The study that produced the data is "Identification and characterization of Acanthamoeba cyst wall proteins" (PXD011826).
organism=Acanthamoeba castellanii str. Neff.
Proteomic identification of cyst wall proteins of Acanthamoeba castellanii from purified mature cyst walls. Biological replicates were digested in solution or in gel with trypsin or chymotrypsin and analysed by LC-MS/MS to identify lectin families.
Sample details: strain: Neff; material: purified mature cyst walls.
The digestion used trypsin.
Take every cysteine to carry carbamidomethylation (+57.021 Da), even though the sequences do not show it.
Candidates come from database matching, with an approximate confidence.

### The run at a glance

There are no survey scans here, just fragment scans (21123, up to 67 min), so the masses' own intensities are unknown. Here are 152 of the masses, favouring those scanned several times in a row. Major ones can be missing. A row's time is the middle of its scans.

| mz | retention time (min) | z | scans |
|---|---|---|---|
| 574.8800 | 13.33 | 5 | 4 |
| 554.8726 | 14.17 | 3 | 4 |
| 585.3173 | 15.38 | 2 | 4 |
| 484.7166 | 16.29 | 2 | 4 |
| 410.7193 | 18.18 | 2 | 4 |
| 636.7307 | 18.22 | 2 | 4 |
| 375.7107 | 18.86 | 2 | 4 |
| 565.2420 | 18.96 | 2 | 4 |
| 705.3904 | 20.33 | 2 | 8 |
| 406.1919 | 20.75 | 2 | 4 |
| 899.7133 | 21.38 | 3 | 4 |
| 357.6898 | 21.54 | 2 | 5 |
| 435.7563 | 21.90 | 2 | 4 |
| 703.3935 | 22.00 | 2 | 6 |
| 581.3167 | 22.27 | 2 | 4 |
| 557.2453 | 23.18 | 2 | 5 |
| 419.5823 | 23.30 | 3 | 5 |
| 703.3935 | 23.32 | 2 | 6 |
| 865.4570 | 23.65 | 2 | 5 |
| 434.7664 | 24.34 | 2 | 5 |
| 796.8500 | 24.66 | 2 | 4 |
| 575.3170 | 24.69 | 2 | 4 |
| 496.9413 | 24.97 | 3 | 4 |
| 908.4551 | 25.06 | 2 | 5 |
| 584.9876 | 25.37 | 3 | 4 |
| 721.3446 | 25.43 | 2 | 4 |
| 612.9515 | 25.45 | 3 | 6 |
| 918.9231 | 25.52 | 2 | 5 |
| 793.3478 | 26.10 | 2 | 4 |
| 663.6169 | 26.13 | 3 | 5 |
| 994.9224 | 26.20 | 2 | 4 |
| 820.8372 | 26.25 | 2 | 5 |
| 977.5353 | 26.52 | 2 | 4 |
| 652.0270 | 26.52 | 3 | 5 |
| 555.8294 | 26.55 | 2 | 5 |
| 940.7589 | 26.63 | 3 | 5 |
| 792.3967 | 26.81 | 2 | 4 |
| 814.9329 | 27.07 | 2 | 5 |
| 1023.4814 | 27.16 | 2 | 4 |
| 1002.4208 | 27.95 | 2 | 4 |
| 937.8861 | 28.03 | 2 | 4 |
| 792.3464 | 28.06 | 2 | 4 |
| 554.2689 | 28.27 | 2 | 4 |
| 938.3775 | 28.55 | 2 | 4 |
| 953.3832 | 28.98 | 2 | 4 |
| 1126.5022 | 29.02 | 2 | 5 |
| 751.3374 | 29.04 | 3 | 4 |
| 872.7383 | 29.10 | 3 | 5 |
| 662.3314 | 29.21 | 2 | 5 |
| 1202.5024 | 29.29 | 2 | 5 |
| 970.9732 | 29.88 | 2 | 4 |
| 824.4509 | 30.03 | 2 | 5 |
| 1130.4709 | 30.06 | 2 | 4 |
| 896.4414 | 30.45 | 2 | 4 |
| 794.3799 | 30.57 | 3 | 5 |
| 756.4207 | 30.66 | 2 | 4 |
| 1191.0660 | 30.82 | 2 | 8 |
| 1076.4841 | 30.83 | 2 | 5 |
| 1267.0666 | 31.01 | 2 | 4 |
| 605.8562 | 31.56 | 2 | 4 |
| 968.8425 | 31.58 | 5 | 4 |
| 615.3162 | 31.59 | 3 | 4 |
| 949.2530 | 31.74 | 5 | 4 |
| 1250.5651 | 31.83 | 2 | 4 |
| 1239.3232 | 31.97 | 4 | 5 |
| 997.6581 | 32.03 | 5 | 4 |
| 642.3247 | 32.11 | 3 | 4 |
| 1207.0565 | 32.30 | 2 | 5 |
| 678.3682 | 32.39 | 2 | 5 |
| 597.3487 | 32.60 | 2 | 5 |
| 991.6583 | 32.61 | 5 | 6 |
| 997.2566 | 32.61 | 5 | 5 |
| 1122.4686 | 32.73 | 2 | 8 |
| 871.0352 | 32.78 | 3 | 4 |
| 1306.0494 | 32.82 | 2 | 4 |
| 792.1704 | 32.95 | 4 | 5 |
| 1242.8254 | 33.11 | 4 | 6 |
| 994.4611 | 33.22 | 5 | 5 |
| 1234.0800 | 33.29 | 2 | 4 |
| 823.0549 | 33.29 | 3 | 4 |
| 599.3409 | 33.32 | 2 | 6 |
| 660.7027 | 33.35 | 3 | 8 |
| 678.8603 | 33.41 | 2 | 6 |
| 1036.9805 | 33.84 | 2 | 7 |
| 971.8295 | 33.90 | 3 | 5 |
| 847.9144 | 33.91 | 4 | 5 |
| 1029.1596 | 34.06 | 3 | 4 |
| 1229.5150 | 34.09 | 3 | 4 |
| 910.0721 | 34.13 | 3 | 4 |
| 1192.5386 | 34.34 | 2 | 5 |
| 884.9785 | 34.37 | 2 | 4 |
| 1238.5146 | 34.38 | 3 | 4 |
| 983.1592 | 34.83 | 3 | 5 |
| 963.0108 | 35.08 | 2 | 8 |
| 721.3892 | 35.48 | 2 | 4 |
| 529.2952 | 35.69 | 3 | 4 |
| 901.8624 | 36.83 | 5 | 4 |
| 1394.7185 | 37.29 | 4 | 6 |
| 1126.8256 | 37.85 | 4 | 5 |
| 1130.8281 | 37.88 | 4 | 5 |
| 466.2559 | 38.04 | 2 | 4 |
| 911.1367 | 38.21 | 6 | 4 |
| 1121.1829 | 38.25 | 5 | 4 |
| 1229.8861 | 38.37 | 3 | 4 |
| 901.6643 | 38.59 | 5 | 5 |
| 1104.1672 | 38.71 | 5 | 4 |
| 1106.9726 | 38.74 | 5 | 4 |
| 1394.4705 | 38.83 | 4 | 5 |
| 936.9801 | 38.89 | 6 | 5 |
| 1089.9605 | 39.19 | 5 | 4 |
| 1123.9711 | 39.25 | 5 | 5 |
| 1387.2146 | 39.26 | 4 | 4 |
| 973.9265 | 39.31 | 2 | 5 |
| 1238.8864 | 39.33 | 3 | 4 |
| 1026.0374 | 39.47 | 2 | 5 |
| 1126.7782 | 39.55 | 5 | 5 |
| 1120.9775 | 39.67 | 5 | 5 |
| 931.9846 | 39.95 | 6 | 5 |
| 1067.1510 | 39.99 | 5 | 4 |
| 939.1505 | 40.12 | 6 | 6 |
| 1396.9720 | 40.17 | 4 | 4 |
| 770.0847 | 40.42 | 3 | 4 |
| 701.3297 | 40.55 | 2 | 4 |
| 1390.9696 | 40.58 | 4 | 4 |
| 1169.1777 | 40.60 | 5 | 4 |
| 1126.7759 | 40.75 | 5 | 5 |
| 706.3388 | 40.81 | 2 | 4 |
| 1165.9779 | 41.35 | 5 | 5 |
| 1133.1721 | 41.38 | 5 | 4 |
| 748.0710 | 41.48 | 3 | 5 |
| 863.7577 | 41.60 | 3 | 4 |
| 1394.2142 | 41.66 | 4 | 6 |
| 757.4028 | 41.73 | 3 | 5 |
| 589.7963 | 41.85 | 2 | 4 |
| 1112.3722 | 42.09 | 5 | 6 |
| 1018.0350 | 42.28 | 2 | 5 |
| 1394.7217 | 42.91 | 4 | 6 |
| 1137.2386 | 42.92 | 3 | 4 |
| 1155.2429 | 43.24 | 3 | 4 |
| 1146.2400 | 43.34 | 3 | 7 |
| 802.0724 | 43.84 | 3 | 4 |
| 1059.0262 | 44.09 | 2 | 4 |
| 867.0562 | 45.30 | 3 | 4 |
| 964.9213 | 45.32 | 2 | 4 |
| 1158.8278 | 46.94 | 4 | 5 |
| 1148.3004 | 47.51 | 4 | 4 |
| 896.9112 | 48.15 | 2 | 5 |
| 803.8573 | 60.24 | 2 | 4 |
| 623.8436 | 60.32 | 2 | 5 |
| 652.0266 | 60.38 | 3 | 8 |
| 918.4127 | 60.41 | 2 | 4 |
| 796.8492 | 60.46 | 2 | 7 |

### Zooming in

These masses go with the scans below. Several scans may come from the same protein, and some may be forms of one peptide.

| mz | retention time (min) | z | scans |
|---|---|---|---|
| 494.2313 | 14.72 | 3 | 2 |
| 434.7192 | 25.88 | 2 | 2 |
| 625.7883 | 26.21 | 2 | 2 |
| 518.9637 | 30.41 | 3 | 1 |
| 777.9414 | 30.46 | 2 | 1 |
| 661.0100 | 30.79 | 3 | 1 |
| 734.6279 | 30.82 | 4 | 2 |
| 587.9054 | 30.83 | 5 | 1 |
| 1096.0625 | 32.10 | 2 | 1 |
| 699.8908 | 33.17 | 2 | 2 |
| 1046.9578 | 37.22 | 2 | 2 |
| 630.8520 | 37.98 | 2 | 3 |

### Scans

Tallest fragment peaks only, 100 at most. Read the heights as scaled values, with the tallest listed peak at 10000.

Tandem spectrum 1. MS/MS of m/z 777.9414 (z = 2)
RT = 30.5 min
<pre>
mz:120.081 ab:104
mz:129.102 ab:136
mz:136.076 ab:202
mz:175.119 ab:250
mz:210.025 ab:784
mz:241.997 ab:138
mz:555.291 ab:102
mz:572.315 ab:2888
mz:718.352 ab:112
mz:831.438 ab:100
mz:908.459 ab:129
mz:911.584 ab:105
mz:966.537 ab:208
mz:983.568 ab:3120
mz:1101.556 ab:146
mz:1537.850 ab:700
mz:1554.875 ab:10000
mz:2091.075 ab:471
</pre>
Shortlist:
1) RLALPFAVDPNSVR (confidence 0.60)
2) other (confidence 0.40)
Source protein: Hsp20/alpha crystallin superfamily protein (ACA1_209260, L8GXK4), if the peptide is right
Fragment annotation:
120.081 imm F
175.119 y1
555.291 y5-NH3
572.315 y5
966.537 b9-NH3
983.568 b9
1101.556 y10
1554.875 parent

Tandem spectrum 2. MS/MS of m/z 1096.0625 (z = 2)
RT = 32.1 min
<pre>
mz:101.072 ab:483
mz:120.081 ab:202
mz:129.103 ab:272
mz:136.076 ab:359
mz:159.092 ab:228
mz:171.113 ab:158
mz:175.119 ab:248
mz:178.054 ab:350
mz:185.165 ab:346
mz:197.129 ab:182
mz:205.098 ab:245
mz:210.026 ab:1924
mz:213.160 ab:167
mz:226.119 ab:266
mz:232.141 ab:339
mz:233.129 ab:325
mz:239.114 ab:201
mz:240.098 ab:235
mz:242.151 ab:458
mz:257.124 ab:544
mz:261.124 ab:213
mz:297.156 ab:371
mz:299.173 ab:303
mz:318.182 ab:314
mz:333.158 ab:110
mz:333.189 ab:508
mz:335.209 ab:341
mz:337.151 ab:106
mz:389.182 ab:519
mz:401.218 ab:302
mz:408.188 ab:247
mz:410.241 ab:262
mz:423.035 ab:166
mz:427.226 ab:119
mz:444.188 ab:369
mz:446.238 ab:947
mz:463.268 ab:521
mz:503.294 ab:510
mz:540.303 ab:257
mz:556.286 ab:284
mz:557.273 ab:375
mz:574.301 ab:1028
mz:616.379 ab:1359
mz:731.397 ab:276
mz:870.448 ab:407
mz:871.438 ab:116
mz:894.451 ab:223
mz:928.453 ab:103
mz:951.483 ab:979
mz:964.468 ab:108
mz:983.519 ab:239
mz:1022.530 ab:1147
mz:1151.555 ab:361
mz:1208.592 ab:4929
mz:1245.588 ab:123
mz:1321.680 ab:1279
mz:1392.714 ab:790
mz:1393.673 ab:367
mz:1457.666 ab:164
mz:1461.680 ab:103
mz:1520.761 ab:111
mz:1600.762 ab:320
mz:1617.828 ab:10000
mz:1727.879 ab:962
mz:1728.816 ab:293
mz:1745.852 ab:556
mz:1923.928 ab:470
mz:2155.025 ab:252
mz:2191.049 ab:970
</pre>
Shortlist:
1) FGLQQPQAIGEAGYDLGITGR (confidence 0.99)
Source protein: Hsp20/alpha crystallin superfamily protein (ACA1_209260, L8GXK4)
Fragment annotation:
101.072 imm Q
120.081 imm F
136.076 imm Y
171.113 int. GL
175.119 y1
205.098 b2
226.119 int. QP
232.141 y2
242.151 int. LQ
257.124 int. QQ
297.156 int. PQA
299.173 int. GLQ
318.182 b3
333.189 y3
410.241 int. PQAI
446.238 b4
503.294 y5
556.286 b5-H2O
557.273 b5-NH3
574.301 b5
616.379 y6
870.448 b8
951.483 y9
1022.530 y10
1208.592 y12
1321.680 y13
1392.714 y14
1520.761 y15
1617.828 y16
1727.879 y17-H2O
1728.816 b17-NH3
1745.852 b17

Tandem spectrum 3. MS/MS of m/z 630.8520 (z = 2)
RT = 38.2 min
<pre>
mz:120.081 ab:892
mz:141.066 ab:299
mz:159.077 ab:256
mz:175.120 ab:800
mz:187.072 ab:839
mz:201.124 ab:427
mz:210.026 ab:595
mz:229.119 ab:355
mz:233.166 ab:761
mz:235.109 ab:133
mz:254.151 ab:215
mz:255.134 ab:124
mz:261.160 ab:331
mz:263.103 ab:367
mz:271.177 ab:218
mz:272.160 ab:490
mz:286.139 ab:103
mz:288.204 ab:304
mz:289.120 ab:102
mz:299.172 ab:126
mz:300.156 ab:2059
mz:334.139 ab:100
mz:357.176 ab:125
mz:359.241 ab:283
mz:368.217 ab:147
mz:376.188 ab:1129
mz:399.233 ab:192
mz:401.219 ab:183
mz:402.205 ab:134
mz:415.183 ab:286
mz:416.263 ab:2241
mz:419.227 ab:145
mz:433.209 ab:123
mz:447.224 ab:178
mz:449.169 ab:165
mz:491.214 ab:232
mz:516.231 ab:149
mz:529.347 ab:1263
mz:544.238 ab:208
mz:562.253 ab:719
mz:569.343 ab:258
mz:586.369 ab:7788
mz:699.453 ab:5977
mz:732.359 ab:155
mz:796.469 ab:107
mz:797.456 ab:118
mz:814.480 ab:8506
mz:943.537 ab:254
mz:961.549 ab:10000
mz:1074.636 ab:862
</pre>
Shortlist:
1) ADIFDLGLGALR (confidence 0.99)
Source protein: Hsp20/alpha crystallin superfamily protein (ACA1_209260, L8GXK4)
Fragment annotation:
120.081 imm F
159.077 a2
175.120 y1
187.072 b2
201.124 int. DI-CO
229.119 int. DI
233.166 int. IF-CO
235.109 int. FD-CO
261.160 int. IF
263.103 int. FD
271.177 y2-NH3
272.160 a3
286.139 int. DLG
288.204 y2
299.172 int. GLGA
300.156 b3
359.241 y3
376.188 int. DIF
399.233 y4-NH3
416.263 y4
419.227 a4
433.209 int. FDLG
447.224 b4
491.214 int. DIFD
529.347 y5
544.238 b5-H2O
562.253 b5
569.343 y6-NH3
586.369 y6
699.453 y7
732.359 b7
796.469 y8-H2O
797.456 y8-NH3
814.480 y8
943.537 y9-H2O
961.549 y9
1074.636 y10

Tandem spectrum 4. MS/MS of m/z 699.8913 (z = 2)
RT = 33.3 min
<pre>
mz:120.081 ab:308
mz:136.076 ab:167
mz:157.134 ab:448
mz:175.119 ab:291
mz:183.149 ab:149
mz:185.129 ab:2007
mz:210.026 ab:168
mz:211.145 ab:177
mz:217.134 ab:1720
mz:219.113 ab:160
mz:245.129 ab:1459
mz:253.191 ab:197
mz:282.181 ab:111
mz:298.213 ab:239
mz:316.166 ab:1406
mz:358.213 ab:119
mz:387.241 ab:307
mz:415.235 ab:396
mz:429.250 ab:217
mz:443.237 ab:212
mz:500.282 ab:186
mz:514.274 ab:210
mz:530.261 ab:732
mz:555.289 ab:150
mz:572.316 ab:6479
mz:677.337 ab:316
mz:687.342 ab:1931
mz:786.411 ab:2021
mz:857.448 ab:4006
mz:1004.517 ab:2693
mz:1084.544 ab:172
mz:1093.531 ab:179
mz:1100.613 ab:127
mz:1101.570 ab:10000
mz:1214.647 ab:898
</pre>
Shortlist:
1) LALPFAVDPNSVR (confidence 0.99)
Source protein: Hsp20/alpha crystallin superfamily protein (ACA1_209260, L8GXK4)
Fragment annotation:
120.081 imm F
157.134 a2
175.119 y1
183.149 int. LP-CO
185.129 b2
211.145 int. LP
217.134 int. PF-CO
219.113 int. FA
245.129 int. PF
282.181 int. ALP
298.213 b3
316.166 int. PFA
358.213 int. LPF
415.235 int. PFAV
429.250 int. ALPF
530.261 int. PFAVD
555.289 y5-NH3
572.316 y5
687.342 y6
786.411 y7
857.448 y8
1004.517 y9
1084.544 y10-NH3
1101.570 y10
1214.647 y11

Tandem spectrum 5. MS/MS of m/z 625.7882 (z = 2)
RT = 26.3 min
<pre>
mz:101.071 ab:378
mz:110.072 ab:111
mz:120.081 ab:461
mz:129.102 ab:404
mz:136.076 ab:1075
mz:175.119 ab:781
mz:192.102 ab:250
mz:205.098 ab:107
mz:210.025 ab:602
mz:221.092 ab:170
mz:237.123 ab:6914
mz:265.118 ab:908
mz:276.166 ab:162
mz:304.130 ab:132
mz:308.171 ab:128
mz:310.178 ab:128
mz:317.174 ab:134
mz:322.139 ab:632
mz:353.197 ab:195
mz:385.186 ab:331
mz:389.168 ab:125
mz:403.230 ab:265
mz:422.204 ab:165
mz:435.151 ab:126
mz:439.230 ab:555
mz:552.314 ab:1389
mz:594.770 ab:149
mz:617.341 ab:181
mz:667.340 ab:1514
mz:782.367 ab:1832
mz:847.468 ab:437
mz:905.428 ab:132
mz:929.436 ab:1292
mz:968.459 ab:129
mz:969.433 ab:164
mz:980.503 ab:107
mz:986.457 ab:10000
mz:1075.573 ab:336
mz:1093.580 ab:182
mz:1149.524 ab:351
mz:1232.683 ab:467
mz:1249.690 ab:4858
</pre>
Shortlist:
1) TYGFDDIYTR (confidence 0.99)
Source protein: Hsp20/alpha crystallin superfamily protein (ACA1_209260, L8GXK4)
Fragment annotation:
120.081 imm F
136.076 imm Y
175.119 y1
205.098 int. GF
221.092 int. YG
237.123 a2
265.118 b2
276.166 y2
304.130 b3-H2O
322.139 b3
422.204 y3-NH3
435.151 int. GFDD
439.230 y3
552.314 y4
667.340 y5
782.367 y6
929.436 y7
969.433 y8-NH3
986.457 y8
1149.524 y9

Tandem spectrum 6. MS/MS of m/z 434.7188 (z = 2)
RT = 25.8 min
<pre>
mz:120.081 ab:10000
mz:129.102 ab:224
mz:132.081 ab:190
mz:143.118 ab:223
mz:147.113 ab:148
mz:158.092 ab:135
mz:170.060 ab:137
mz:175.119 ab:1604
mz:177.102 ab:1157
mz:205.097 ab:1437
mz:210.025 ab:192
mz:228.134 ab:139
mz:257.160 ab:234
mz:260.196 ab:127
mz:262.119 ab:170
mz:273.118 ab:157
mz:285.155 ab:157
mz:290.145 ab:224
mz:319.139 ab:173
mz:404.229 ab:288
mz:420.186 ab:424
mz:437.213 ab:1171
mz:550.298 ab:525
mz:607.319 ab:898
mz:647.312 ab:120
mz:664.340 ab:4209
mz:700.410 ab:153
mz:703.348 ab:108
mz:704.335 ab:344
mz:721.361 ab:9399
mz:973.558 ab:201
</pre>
Shortlist:
1) FGGGLFDR (confidence 0.99)
Source protein: Hsp20/alpha crystallin superfamily protein (ACA1_209260, L8GXK4)
Fragment annotation:
120.081 imm F
158.092 y1-NH3
175.119 y1
177.102 a2
205.097 b2
228.134 int. GGL
262.119 b3
273.118 y2-NH3
285.155 int. GGGL
290.145 y2
319.139 b4
420.186 y3-NH3
437.213 y3
550.298 y4
607.319 y5
647.312 y6-NH3
664.340 y6
703.348 y7-H2O
704.335 y7-NH3
721.361 y7

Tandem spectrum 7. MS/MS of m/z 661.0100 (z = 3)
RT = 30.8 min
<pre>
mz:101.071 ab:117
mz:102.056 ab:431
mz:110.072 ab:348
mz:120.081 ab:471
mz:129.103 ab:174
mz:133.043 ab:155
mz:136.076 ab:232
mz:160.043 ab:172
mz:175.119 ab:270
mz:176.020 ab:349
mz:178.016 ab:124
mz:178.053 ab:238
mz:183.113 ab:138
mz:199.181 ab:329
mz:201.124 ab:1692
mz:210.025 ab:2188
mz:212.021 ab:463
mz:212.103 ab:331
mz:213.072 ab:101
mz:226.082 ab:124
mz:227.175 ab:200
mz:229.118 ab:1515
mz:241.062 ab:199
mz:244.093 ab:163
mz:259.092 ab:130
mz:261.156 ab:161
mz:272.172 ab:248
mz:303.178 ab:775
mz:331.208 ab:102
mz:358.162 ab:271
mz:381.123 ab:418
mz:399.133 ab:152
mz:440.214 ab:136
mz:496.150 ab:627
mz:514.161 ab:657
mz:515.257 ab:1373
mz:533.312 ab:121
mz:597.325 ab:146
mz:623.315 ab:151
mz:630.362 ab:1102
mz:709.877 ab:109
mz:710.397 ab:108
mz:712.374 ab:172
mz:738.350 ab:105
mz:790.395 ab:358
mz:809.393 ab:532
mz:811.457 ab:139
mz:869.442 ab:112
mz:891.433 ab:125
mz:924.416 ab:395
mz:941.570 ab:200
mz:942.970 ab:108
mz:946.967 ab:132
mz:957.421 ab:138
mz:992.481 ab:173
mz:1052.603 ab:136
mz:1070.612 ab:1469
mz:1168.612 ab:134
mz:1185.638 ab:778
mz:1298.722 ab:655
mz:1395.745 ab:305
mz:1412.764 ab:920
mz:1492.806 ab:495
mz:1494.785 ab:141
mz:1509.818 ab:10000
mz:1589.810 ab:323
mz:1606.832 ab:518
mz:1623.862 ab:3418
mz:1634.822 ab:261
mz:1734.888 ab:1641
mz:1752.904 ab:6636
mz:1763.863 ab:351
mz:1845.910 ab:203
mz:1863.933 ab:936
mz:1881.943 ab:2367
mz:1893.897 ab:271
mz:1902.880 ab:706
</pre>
Shortlist:
1) VEENPNIDELTLWRPR (confidence 0.99)
Source protein: Hsp20/alpha crystallin superfamily protein (ACA1_209260, L8GXK4)
Fragment annotation:
102.056 imm E
175.119 y1
201.124 a2
212.103 int. NP
226.082 int. EN-H2O
229.118 b2
244.093 int. EN
259.092 int. EE
272.172 y2
358.162 b3
440.214 int. PNID
597.325 y4-NH3
811.457 y6-NH3
941.570 y7
1052.603 y8-H2O
1070.612 y8
1168.612 y9-NH3
1185.638 y9
1298.722 y10
1395.745 y11-NH3
1412.764 y11
1509.818 y12
1606.832 y13-NH3
1623.862 y13
1734.888 y14-H2O
1752.904 y14
1863.933 y15-H2O
1881.943 y15

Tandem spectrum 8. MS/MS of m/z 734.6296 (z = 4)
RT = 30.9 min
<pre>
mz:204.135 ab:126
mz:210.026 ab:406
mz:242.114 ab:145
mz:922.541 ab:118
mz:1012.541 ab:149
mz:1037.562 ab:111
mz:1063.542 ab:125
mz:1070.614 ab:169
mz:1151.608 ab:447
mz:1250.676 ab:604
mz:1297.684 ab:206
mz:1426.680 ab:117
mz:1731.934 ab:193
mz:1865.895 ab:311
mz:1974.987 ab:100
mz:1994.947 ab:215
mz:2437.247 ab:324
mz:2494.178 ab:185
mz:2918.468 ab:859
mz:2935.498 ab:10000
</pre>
Shortlist:
1) NLRDWNRVEENPNIDELTLWRPR (confidence 0.60)
2) other (confidence 0.40)
Source protein: Hsp20/alpha crystallin superfamily protein (ACA1_209260, L8GXK4), if the peptide is right
Fragment annotation:
1070.614 y8
1426.680 b11
1865.895 b15
1994.947 b16
2437.247 y19
2935.498 parent

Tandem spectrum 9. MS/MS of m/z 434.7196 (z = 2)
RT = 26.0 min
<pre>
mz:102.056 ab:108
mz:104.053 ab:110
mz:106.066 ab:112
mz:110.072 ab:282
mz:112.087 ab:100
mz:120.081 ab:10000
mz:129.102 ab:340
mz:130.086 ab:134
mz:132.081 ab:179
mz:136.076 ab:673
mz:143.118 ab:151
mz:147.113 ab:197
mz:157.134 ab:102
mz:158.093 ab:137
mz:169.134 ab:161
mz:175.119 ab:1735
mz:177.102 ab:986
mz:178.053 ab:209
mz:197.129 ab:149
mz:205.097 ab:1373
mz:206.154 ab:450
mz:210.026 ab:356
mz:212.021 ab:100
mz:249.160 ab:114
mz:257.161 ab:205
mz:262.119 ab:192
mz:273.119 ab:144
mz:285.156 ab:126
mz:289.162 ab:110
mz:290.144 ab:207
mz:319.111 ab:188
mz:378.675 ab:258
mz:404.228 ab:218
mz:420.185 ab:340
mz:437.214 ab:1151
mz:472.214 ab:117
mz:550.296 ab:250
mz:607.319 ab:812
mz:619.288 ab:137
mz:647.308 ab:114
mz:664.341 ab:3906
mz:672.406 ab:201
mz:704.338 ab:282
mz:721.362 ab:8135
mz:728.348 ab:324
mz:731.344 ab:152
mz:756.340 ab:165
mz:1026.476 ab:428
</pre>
Same precursor as scan 6 and at about the same time. Recurring here: that scan's b3, y1, y2, y3, y4, y5, y6 and y7.
Shortlist:
1) FGGGLFDR (confidence 0.99)
Source protein: Hsp20/alpha crystallin superfamily protein (ACA1_209260, L8GXK4)
Fragment annotation:
112.087 imm R-NH3
120.081 imm F
158.093 y1-NH3
175.119 y1
177.102 a2
205.097 b2
262.119 b3
273.119 y2-NH3
285.156 int. GGGL
290.144 y2
420.185 y3-NH3
437.214 y3
550.296 y4
607.319 y5
647.308 y6-NH3
664.341 y6
704.338 y7-NH3
721.362 y7

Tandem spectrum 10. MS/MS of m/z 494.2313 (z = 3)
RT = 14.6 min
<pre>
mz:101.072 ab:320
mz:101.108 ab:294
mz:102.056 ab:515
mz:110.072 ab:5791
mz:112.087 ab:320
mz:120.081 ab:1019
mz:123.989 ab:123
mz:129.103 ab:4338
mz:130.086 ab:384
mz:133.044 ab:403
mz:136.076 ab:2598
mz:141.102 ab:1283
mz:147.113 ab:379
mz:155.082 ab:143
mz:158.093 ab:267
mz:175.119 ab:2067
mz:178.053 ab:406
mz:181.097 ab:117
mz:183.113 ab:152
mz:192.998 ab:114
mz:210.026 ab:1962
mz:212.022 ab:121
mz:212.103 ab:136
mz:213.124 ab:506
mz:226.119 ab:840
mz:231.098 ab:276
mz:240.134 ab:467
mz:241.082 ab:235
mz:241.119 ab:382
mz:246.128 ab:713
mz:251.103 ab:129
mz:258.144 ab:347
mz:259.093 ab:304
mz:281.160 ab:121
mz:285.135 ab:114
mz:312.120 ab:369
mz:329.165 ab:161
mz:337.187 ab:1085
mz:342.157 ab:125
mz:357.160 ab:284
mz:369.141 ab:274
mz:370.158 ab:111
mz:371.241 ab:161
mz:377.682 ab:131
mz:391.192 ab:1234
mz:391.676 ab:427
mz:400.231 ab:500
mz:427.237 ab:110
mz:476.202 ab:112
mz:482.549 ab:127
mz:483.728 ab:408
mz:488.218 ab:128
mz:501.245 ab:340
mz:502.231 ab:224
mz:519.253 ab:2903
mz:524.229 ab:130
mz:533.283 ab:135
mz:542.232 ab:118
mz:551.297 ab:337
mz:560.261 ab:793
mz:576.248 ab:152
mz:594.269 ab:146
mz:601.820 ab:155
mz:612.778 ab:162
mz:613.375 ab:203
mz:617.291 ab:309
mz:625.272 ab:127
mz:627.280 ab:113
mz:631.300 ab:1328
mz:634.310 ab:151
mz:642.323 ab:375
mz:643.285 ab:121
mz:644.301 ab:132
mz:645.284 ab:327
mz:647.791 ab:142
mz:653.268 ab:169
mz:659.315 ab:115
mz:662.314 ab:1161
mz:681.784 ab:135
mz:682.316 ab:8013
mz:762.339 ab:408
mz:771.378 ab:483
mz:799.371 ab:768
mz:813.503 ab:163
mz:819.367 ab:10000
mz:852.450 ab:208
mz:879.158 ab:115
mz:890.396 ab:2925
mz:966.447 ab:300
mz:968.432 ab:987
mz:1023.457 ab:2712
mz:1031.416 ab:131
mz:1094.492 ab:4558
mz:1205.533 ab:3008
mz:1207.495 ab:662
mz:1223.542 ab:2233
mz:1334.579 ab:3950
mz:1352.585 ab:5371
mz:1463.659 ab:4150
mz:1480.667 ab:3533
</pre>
Shortlist:
1) KEEAGFHYQSER (confidence 0.99)
Source protein: Hsp20/alpha crystallin superfamily protein (ACA1_209260, L8GXK4)
Fragment annotation:
101.072 imm Q
101.108 a1
102.056 imm E
110.072 imm H
112.087 imm R-NH3
120.081 imm F
136.076 imm Y
158.093 y1-NH3
175.119 y1
231.098 int. EE-CO
240.134 b2-H2O
241.082 int. EE-H2O
241.119 b2-NH3
258.144 b2
259.093 int. EE
285.135 int. FH
342.157 int. GFH
370.158 b3-NH3
391.192 y3
391.676 b7-NH3²⁺
483.728 y7²⁺
501.245 y4-H2O
502.231 y4-NH3
519.253 y4
644.301 b6-H2O
645.284 b6-NH3
662.314 b6
682.316 y5
771.378 a7
799.371 b7
819.367 y6
966.447 y7
1023.457 y8
1094.492 y9
1205.533 y10-H2O
1223.542 y10
1334.579 y11-H2O
1352.585 y11

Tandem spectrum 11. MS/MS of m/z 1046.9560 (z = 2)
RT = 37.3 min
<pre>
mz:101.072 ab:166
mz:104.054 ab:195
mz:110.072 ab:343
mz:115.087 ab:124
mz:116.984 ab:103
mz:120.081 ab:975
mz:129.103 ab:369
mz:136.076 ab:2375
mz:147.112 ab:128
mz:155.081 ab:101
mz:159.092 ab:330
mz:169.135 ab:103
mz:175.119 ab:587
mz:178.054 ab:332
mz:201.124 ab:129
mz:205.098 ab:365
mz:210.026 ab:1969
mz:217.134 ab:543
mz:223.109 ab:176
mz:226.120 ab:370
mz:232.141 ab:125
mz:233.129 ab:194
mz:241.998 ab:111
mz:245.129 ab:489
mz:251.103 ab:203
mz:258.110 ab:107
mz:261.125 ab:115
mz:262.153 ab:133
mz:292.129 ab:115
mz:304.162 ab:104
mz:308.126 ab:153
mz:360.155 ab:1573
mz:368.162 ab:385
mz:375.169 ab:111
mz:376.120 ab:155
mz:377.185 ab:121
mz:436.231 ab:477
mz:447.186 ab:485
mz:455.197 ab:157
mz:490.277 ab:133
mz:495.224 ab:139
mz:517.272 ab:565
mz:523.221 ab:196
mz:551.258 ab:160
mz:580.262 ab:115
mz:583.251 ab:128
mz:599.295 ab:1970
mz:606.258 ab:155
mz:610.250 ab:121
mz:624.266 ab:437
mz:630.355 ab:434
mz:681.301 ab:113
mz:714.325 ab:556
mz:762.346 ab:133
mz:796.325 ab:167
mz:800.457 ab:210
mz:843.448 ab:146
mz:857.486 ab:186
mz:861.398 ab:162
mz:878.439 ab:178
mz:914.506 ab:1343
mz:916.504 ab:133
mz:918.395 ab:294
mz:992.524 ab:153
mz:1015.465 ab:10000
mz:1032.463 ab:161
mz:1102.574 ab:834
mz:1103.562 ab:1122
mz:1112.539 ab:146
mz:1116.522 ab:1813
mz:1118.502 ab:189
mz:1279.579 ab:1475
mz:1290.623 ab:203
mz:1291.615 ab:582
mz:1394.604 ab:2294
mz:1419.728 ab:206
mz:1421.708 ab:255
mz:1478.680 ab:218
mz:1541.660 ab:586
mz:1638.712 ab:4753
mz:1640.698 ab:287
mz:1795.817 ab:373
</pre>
Shortlist:
1) FGYSPFDYTPGFDYGFGR (confidence 0.99)
Source protein: Hsp20/alpha crystallin superfamily protein (ACA1_209260, L8GXK4)
Fragment annotation:
120.081 imm F
136.076 imm Y
155.081 int. PG
175.119 y1
205.098 b2
217.134 int. PF-CO
223.109 int. YS-CO
232.141 y2
245.129 int. PF
251.103 int. YS
308.126 int. GYS
360.155 int. PFD
368.162 b3
436.231 y4
447.186 int. SPFD
455.197 b4
495.224 int. YSPF
523.221 int. PFDY
599.295 y5
624.266 int. PFDYT
681.301 b6-H2O
714.325 y6
762.346 y13-H2O²⁺
796.325 b7-H2O
861.398 y7
1015.465 y9
1116.522 y10
1279.579 y11
1394.604 y12
1541.660 y13
1638.712 y14

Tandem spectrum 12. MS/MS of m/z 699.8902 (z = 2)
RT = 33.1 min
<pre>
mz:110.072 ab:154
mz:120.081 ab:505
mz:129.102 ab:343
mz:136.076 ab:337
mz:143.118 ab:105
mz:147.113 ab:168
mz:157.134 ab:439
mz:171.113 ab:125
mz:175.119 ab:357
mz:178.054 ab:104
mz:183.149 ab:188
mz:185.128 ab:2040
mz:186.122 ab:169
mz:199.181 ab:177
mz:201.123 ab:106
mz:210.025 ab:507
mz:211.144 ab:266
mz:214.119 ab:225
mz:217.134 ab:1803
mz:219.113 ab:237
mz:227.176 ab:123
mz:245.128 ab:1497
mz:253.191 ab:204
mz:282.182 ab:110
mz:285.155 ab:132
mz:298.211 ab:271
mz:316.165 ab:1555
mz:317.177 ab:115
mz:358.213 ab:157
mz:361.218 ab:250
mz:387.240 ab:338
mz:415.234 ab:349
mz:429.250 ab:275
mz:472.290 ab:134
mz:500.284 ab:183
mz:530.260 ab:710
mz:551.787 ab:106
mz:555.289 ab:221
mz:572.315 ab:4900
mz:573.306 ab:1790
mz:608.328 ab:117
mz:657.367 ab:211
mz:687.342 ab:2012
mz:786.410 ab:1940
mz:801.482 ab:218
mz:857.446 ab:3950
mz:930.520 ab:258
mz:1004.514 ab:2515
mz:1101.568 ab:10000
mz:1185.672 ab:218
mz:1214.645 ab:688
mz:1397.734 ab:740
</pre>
Same precursor as scan 4 and at about the same time. Recurring here: scan 4's y1, y5, y6, y7, y8, y9, y10 and y11.
Shortlist:
1) LALPFAVDPNSVR (confidence 0.99)
Source protein: Hsp20/alpha crystallin superfamily protein (ACA1_209260, L8GXK4)
Fragment annotation:
120.081 imm F
143.118 int. AV-CO
157.134 a2
171.113 int. AV
175.119 y1
183.149 int. LP-CO
185.128 b2
211.144 int. LP
217.134 int. PF-CO
219.113 int. FA
245.128 int. PF
282.182 int. ALP
298.211 b3
316.165 int. PFA
358.213 int. LPF
361.218 y3
415.234 int. PFAV
429.250 int. ALPF
530.260 int. PFAVD
555.289 y5-NH3
572.315 y5
687.342 y6
786.410 y7
857.446 y8
1004.514 y9
1101.568 y10
1214.645 y11

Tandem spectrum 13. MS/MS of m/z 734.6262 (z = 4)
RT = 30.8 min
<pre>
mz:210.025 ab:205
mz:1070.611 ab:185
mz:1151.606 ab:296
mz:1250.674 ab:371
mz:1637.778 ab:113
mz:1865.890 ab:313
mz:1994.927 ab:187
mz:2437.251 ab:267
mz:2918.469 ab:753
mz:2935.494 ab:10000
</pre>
Shortlist:
1) NLRDWNRVEENPNIDELTLWRPR (confidence 0.60)
2) other (confidence 0.40)
Source protein: Hsp20/alpha crystallin superfamily protein (ACA1_209260, L8GXK4), if the peptide is right
Fragment annotation:
1070.611 y8
1637.778 b13
1865.890 b15
1994.927 b16
2437.251 y19
2935.494 parent

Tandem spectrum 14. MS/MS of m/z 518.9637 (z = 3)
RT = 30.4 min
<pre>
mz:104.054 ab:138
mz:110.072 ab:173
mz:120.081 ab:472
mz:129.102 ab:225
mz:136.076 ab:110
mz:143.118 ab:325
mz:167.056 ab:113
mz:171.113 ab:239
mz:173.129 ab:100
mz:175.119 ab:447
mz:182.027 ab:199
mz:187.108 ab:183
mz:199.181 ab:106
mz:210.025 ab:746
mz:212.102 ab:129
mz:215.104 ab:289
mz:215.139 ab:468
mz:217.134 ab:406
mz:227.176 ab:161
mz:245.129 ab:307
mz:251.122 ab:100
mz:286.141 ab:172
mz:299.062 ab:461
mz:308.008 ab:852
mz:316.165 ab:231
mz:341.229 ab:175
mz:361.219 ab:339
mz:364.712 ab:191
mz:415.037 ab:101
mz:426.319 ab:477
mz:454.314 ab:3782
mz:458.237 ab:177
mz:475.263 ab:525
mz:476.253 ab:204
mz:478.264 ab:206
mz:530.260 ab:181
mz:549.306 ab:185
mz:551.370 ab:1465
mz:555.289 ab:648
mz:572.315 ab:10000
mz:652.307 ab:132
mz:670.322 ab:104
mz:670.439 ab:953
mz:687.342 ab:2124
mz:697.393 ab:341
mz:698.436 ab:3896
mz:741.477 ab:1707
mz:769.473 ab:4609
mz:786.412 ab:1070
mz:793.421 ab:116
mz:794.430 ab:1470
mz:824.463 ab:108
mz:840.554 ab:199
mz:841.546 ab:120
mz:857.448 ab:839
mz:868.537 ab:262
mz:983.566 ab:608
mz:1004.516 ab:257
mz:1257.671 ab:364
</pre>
Against scan 4, this peptide measures about 156.10 Da heavier. Recurring here: scan 4's y1, y5, y6, y7, y8 and y9. Shifted by that mass: scan 4's b2 to 341.229 (b3 here), b3 to 454.314 (b4 here).
Shortlist:
1) RLALPFAVDPNSVR (confidence 0.99)
Source protein: Hsp20/alpha crystallin superfamily protein (ACA1_209260, L8GXK4)
Fragment annotation:
120.081 imm F
143.118 int. AV-CO
171.113 int. AV
175.119 y1
187.108 int. SV
212.102 int. PN
215.104 int. VD
217.134 int. PF-CO
245.129 int. PF
286.141 int. AVD
316.165 int. PFA
341.229 b3
361.219 y3
426.319 a4
454.314 b4
458.237 y4-NH3
475.263 y4
530.260 int. PFAVD
551.370 b5
555.289 y5-NH3
572.315 y5
670.322 y6-NH3
670.439 a6
687.342 y6
698.436 b6
741.477 a7
769.473 b7
786.412 y7
857.448 y8
868.537 b8
983.566 b9
1004.516 y9

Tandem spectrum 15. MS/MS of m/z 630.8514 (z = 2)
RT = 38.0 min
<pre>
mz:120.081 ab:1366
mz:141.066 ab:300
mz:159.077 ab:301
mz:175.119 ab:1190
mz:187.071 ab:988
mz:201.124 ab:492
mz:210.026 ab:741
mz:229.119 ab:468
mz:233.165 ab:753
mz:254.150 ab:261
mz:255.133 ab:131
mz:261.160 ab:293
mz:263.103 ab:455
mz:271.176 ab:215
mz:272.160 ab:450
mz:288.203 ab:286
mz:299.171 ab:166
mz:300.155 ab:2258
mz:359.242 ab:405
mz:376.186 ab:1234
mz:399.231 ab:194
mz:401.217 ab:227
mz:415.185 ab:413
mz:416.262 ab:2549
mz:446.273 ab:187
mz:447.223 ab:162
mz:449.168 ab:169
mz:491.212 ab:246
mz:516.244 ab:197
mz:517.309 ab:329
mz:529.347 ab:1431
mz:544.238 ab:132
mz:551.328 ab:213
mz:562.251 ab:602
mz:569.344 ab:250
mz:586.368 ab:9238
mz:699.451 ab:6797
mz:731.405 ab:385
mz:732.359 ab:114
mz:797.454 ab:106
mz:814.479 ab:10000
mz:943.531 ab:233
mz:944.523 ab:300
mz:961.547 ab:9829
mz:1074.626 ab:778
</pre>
The same precursor as scan 3 and at about the same time. Recurring here: scan 3's y3, y4, y5, y6, y7, y8, y9 and y10.
Shortlist:
1) ADIFDLGLGALR (confidence 0.99)
Source protein: Hsp20/alpha crystallin superfamily protein (ACA1_209260, L8GXK4)
Fragment annotation:
120.081 imm F
159.077 a2
175.119 y1
187.071 b2
201.124 int. DI-CO
229.119 int. DI
233.165 int. IF-CO
261.160 int. IF
263.103 int. FD
271.176 y2-NH3
272.160 a3
288.203 y2
299.171 int. GLGA
300.155 b3
359.242 y3
376.186 int. DIF
399.231 y4-NH3
416.262 y4
447.223 b4
491.212 int. DIFD
529.347 y5
544.238 b5-H2O
562.251 b5
569.344 y6-NH3
586.368 y6
699.451 y7
732.359 b7
797.454 y8-NH3
814.479 y8
943.531 y9-H2O
944.523 y9-NH3
961.547 y9
1074.626 y10

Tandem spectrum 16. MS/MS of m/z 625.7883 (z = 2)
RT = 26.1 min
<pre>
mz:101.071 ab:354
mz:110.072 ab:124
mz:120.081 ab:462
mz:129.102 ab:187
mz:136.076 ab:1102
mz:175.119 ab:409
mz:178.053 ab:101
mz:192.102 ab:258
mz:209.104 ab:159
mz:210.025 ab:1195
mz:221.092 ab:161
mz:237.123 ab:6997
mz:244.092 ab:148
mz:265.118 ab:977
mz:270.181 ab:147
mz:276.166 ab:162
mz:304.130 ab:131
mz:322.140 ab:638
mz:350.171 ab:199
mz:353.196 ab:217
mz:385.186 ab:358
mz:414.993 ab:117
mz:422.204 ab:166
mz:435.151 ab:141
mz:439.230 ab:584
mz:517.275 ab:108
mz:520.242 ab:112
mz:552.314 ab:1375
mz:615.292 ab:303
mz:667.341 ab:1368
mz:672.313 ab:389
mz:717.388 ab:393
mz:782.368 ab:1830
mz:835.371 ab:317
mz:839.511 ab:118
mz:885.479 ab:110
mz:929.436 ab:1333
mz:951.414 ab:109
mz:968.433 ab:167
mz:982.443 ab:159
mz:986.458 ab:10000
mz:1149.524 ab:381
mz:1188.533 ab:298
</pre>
Same precursor as scan 5 and at about the same time. Recurring here: that scan's y2, y3, y4, y5, y6, y7, y8 and y9.
Shortlist:
1) TYGFDDIYTR (confidence 0.99)
Source protein: Hsp20/alpha crystallin superfamily protein (ACA1_209260, L8GXK4)
Fragment annotation:
120.081 imm F
136.076 imm Y
175.119 y1
221.092 int. YG
237.123 a2
265.118 b2
276.166 y2
304.130 b3-H2O
322.140 b3
422.204 y3-NH3
435.151 int. GFDD
439.230 y3
552.314 y4
667.341 y5
782.368 y6
929.436 y7
986.458 y8
1149.524 y9

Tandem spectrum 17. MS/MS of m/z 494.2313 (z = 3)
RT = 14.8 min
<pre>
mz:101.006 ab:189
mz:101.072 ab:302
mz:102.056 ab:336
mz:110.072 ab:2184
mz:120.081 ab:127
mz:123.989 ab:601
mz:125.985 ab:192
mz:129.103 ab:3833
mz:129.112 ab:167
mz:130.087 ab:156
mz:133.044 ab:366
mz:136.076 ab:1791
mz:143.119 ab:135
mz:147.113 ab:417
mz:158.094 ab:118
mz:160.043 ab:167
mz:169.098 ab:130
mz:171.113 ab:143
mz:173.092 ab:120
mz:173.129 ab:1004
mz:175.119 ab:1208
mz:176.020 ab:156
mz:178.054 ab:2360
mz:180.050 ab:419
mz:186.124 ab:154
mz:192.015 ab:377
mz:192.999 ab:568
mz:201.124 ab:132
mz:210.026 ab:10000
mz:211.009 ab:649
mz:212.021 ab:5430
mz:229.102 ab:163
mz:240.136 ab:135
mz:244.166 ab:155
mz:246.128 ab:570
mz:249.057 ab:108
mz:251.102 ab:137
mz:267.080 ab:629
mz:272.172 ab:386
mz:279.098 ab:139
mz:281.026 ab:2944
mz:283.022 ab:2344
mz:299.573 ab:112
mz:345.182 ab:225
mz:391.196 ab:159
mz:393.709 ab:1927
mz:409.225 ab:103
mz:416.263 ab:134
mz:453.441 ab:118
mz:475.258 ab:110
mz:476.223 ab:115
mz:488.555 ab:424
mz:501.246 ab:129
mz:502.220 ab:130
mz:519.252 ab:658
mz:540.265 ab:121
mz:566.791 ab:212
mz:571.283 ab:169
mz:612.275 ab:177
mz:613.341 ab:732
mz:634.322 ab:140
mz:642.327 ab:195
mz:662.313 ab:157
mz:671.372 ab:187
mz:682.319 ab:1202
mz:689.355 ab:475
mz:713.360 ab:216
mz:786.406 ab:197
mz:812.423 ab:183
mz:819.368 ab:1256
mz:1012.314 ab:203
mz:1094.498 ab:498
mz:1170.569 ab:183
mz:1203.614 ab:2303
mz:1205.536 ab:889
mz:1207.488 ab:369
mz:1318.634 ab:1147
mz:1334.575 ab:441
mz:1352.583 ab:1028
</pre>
The same precursor as scan 10 and at about the same time. Recurring here: that scan's b6, y1, y3, y4, y5, y6, y9 and y11.
Shortlist:
1) KEEAGFHYQSER (confidence 0.99)
Source protein: Hsp20/alpha crystallin superfamily protein (ACA1_209260, L8GXK4)
Fragment annotation:
101.072 imm Q
102.056 imm E
110.072 imm H
120.081 imm F
129.112 imm R
136.076 imm Y
158.094 y1-NH3
175.119 y1
240.136 b2-H2O
391.196 y3
488.555 parent-NH3³⁺
501.246 y4-H2O
502.220 y4-NH3
519.252 y4
612.275 y10²⁺
634.322 a6
662.313 b6
682.319 y5
819.368 y6
1094.498 y9
1205.536 y10-H2O
1334.575 y11-H2O
1352.583 y11

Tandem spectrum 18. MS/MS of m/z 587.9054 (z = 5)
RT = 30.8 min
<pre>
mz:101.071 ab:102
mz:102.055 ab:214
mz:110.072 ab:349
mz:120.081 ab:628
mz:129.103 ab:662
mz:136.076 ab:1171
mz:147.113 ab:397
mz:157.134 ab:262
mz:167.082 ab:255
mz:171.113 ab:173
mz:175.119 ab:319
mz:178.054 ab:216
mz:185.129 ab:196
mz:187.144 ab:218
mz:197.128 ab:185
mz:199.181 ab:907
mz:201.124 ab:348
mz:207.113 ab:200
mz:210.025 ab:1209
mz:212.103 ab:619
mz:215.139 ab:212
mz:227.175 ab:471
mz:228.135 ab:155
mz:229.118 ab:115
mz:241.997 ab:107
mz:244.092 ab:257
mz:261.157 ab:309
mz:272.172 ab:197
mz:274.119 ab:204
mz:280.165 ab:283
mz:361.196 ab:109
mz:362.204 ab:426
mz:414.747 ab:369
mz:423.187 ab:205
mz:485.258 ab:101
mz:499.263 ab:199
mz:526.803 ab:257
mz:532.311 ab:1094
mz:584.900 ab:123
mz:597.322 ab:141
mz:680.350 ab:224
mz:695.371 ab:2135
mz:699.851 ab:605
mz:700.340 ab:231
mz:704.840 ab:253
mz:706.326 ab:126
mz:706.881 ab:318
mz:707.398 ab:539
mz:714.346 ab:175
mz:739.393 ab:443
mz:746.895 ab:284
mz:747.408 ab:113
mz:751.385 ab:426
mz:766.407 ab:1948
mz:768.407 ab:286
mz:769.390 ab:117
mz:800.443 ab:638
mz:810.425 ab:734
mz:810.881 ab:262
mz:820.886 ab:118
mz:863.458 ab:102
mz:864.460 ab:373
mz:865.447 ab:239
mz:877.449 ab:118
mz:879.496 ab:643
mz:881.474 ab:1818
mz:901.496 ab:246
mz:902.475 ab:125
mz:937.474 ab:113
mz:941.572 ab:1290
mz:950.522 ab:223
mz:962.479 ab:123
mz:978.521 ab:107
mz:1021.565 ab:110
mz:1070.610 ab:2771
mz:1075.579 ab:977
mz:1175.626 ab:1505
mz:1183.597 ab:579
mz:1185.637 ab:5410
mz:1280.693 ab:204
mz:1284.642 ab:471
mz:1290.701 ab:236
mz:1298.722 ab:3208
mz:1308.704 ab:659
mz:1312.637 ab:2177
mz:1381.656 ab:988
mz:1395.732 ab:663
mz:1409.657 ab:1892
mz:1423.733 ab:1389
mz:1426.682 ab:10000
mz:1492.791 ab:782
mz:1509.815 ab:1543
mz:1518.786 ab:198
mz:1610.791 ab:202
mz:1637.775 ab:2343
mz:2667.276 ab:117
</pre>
Against scan 7, the neutral mass is about 954.48 Da heavier. Shared peaks include scan 7's y1, y2, y7, y8, y9, y10 and y12. Moved by the same mass: that scan's b2 to 1183.597 (b9 here), b3 to 1312.637 (b10 here).
Shortlist:
1) NLRDWNRVEENPNIDELTLWRPR (confidence 0.99)
Source protein: Hsp20/alpha crystallin superfamily protein (ACA1_209260, L8GXK4)
Fragment annotation:
102.055 imm E
175.119 y1
187.144 int. LT-CO
197.128 int. LT-H2O
201.124 int. VE-CO
212.103 int. NP
215.139 int. LT
228.135 b2
229.118 int. VE
244.092 int. EN
272.172 y2
414.747 y6²⁺
499.263 b4
526.803 y8-H2O²⁺
597.322 y4-NH3
704.840 b11-H2O²⁺
706.881 y11²⁺
746.895 y12-NH3²⁺
810.881 b13-NH3²⁺
937.474 b7-H2O
941.572 y7
1070.610 y8
1183.597 b9
1185.637 y9
1284.642 a10
1298.722 y10
1312.637 b10
1395.732 y11-NH3
1409.657 b11-NH3
1426.682 b11
1492.791 y12-NH3
1509.815 y12
1637.775 b13

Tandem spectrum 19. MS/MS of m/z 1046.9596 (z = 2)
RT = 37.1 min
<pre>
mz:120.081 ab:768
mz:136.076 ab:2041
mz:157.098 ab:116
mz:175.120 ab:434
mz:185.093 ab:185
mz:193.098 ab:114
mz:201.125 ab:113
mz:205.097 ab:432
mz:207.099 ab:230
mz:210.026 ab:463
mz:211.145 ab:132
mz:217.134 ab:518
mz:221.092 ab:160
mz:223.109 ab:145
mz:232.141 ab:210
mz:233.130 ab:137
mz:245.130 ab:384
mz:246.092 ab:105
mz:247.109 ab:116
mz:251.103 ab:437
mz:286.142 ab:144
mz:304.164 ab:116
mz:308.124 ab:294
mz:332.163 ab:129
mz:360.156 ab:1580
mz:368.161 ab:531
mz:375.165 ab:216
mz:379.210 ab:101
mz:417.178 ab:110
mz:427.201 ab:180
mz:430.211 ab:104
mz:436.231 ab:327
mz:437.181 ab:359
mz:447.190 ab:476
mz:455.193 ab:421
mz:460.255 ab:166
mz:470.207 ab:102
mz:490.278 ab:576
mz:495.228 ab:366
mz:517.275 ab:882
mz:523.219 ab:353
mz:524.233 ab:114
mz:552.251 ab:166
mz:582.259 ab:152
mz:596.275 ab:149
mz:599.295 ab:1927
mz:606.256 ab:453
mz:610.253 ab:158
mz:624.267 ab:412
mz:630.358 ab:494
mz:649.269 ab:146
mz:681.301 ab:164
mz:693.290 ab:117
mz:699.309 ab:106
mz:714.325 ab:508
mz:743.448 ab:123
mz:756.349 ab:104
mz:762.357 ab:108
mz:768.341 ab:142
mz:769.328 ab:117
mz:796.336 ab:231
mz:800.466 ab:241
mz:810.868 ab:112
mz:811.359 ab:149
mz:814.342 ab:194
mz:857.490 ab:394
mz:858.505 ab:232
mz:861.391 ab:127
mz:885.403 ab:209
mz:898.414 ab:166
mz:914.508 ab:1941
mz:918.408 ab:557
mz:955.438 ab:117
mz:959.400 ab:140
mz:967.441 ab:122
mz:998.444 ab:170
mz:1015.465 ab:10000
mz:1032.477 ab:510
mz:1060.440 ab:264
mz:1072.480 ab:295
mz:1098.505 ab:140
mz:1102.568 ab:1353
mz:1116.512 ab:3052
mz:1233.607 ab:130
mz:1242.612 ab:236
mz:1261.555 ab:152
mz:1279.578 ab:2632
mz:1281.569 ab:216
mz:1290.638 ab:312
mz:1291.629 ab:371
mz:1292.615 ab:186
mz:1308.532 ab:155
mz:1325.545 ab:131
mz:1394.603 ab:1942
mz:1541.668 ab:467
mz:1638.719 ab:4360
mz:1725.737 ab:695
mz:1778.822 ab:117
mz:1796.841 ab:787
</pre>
Same precursor as scan 11 and at about the same time. Shared peaks include scan 11's y6, y7, y9, y10, y11, y12, y13 and y14.
Shortlist:
1) FGYSPFDYTPGFDYGFGR (confidence 0.99)
Source protein: Hsp20/alpha crystallin superfamily protein (ACA1_209260, L8GXK4)
Fragment annotation:
120.081 imm F
136.076 imm Y
157.098 int. SP-CO
175.120 y1
185.093 int. SP
193.098 int. GY-CO
205.097 b2
217.134 int. PF-CO
221.092 int. GY
223.109 int. YS-CO
232.141 y2
245.130 int. PF
251.103 int. YS
308.124 int. GYS
332.163 int. SPF
360.156 int. PFD
368.161 b3
379.210 y3
417.178 int. PGFD
427.201 a4
436.231 y4
437.181 b4-H2O
447.190 int. SPFD
455.193 b4
495.228 int. YSPF
523.219 int. PFDY
552.251 b5
599.295 y5
624.267 int. PFDYT
681.301 b6-H2O
699.309 b6
714.325 y6
796.336 b7-H2O
810.868 y14-H2O²⁺
811.359 y14-NH3²⁺
814.342 b7
861.391 y7
918.408 y8
959.400 b8-H2O
998.444 y9-NH3
1015.465 y9
1060.440 b9-H2O
1098.505 y10-H2O
1116.512 y10
1261.555 y11-H2O
1279.578 y11
1394.603 y12
1541.668 y13
1638.719 y14

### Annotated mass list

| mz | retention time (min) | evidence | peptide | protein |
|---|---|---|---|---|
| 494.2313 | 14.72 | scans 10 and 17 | KEEAGFHYQSER | Hsp20/alpha crystallin superfamily protein (L8GXK4) |
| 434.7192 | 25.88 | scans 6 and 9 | FGGGLFDR | Hsp20/alpha crystallin superfamily protein (L8GXK4) |
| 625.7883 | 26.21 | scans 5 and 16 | TYGFDDIYTR | Hsp20/alpha crystallin superfamily protein (L8GXK4) |
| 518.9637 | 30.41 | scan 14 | RLALPFAVDPNSVR | Hsp20/alpha crystallin superfamily protein (L8GXK4) |
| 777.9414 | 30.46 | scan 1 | RLALPFAVDPNSVR (uncertain) | Hsp20/alpha crystallin superfamily protein (L8GXK4), if the peptide is right |
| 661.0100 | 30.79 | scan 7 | VEENPNIDELTLWRPR | Hsp20/alpha crystallin superfamily protein (L8GXK4) |
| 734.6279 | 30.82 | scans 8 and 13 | NLRDWNRVEENPNIDELTLWRPR (uncertain) | Hsp20/alpha crystallin superfamily protein (L8GXK4), if the peptide is right |
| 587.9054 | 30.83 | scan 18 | NLRDWNRVEENPNIDELTLWRPR | Hsp20/alpha crystallin superfamily protein (L8GXK4) |
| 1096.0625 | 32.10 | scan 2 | FGLQQPQAIGEAGYDLGITGR | Hsp20/alpha crystallin superfamily protein (L8GXK4) |
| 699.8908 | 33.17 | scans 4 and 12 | LALPFAVDPNSVR | Hsp20/alpha crystallin superfamily protein (L8GXK4) |
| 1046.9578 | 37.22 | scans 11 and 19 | FGYSPFDYTPGFDYGFGR | Hsp20/alpha crystallin superfamily protein (L8GXK4) |
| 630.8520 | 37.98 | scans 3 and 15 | ADIFDLGLGALR | Hsp20/alpha crystallin superfamily protein (L8GXK4) |

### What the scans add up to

- Scans 2, 3, 4, 5, 6, 7, 9, 10, 11, 12, 14, 15, 16, 17, 18 and 19: 10 peptides of Hsp20/alpha crystallin superfamily protein (ACA1_209260, L8GXK4). These scans cover residues 6-15, 55-80, 100-120, 130-164, 197-208 and 216-229 of its 249 residues. Scans 1, 8 and 13 may belong here too.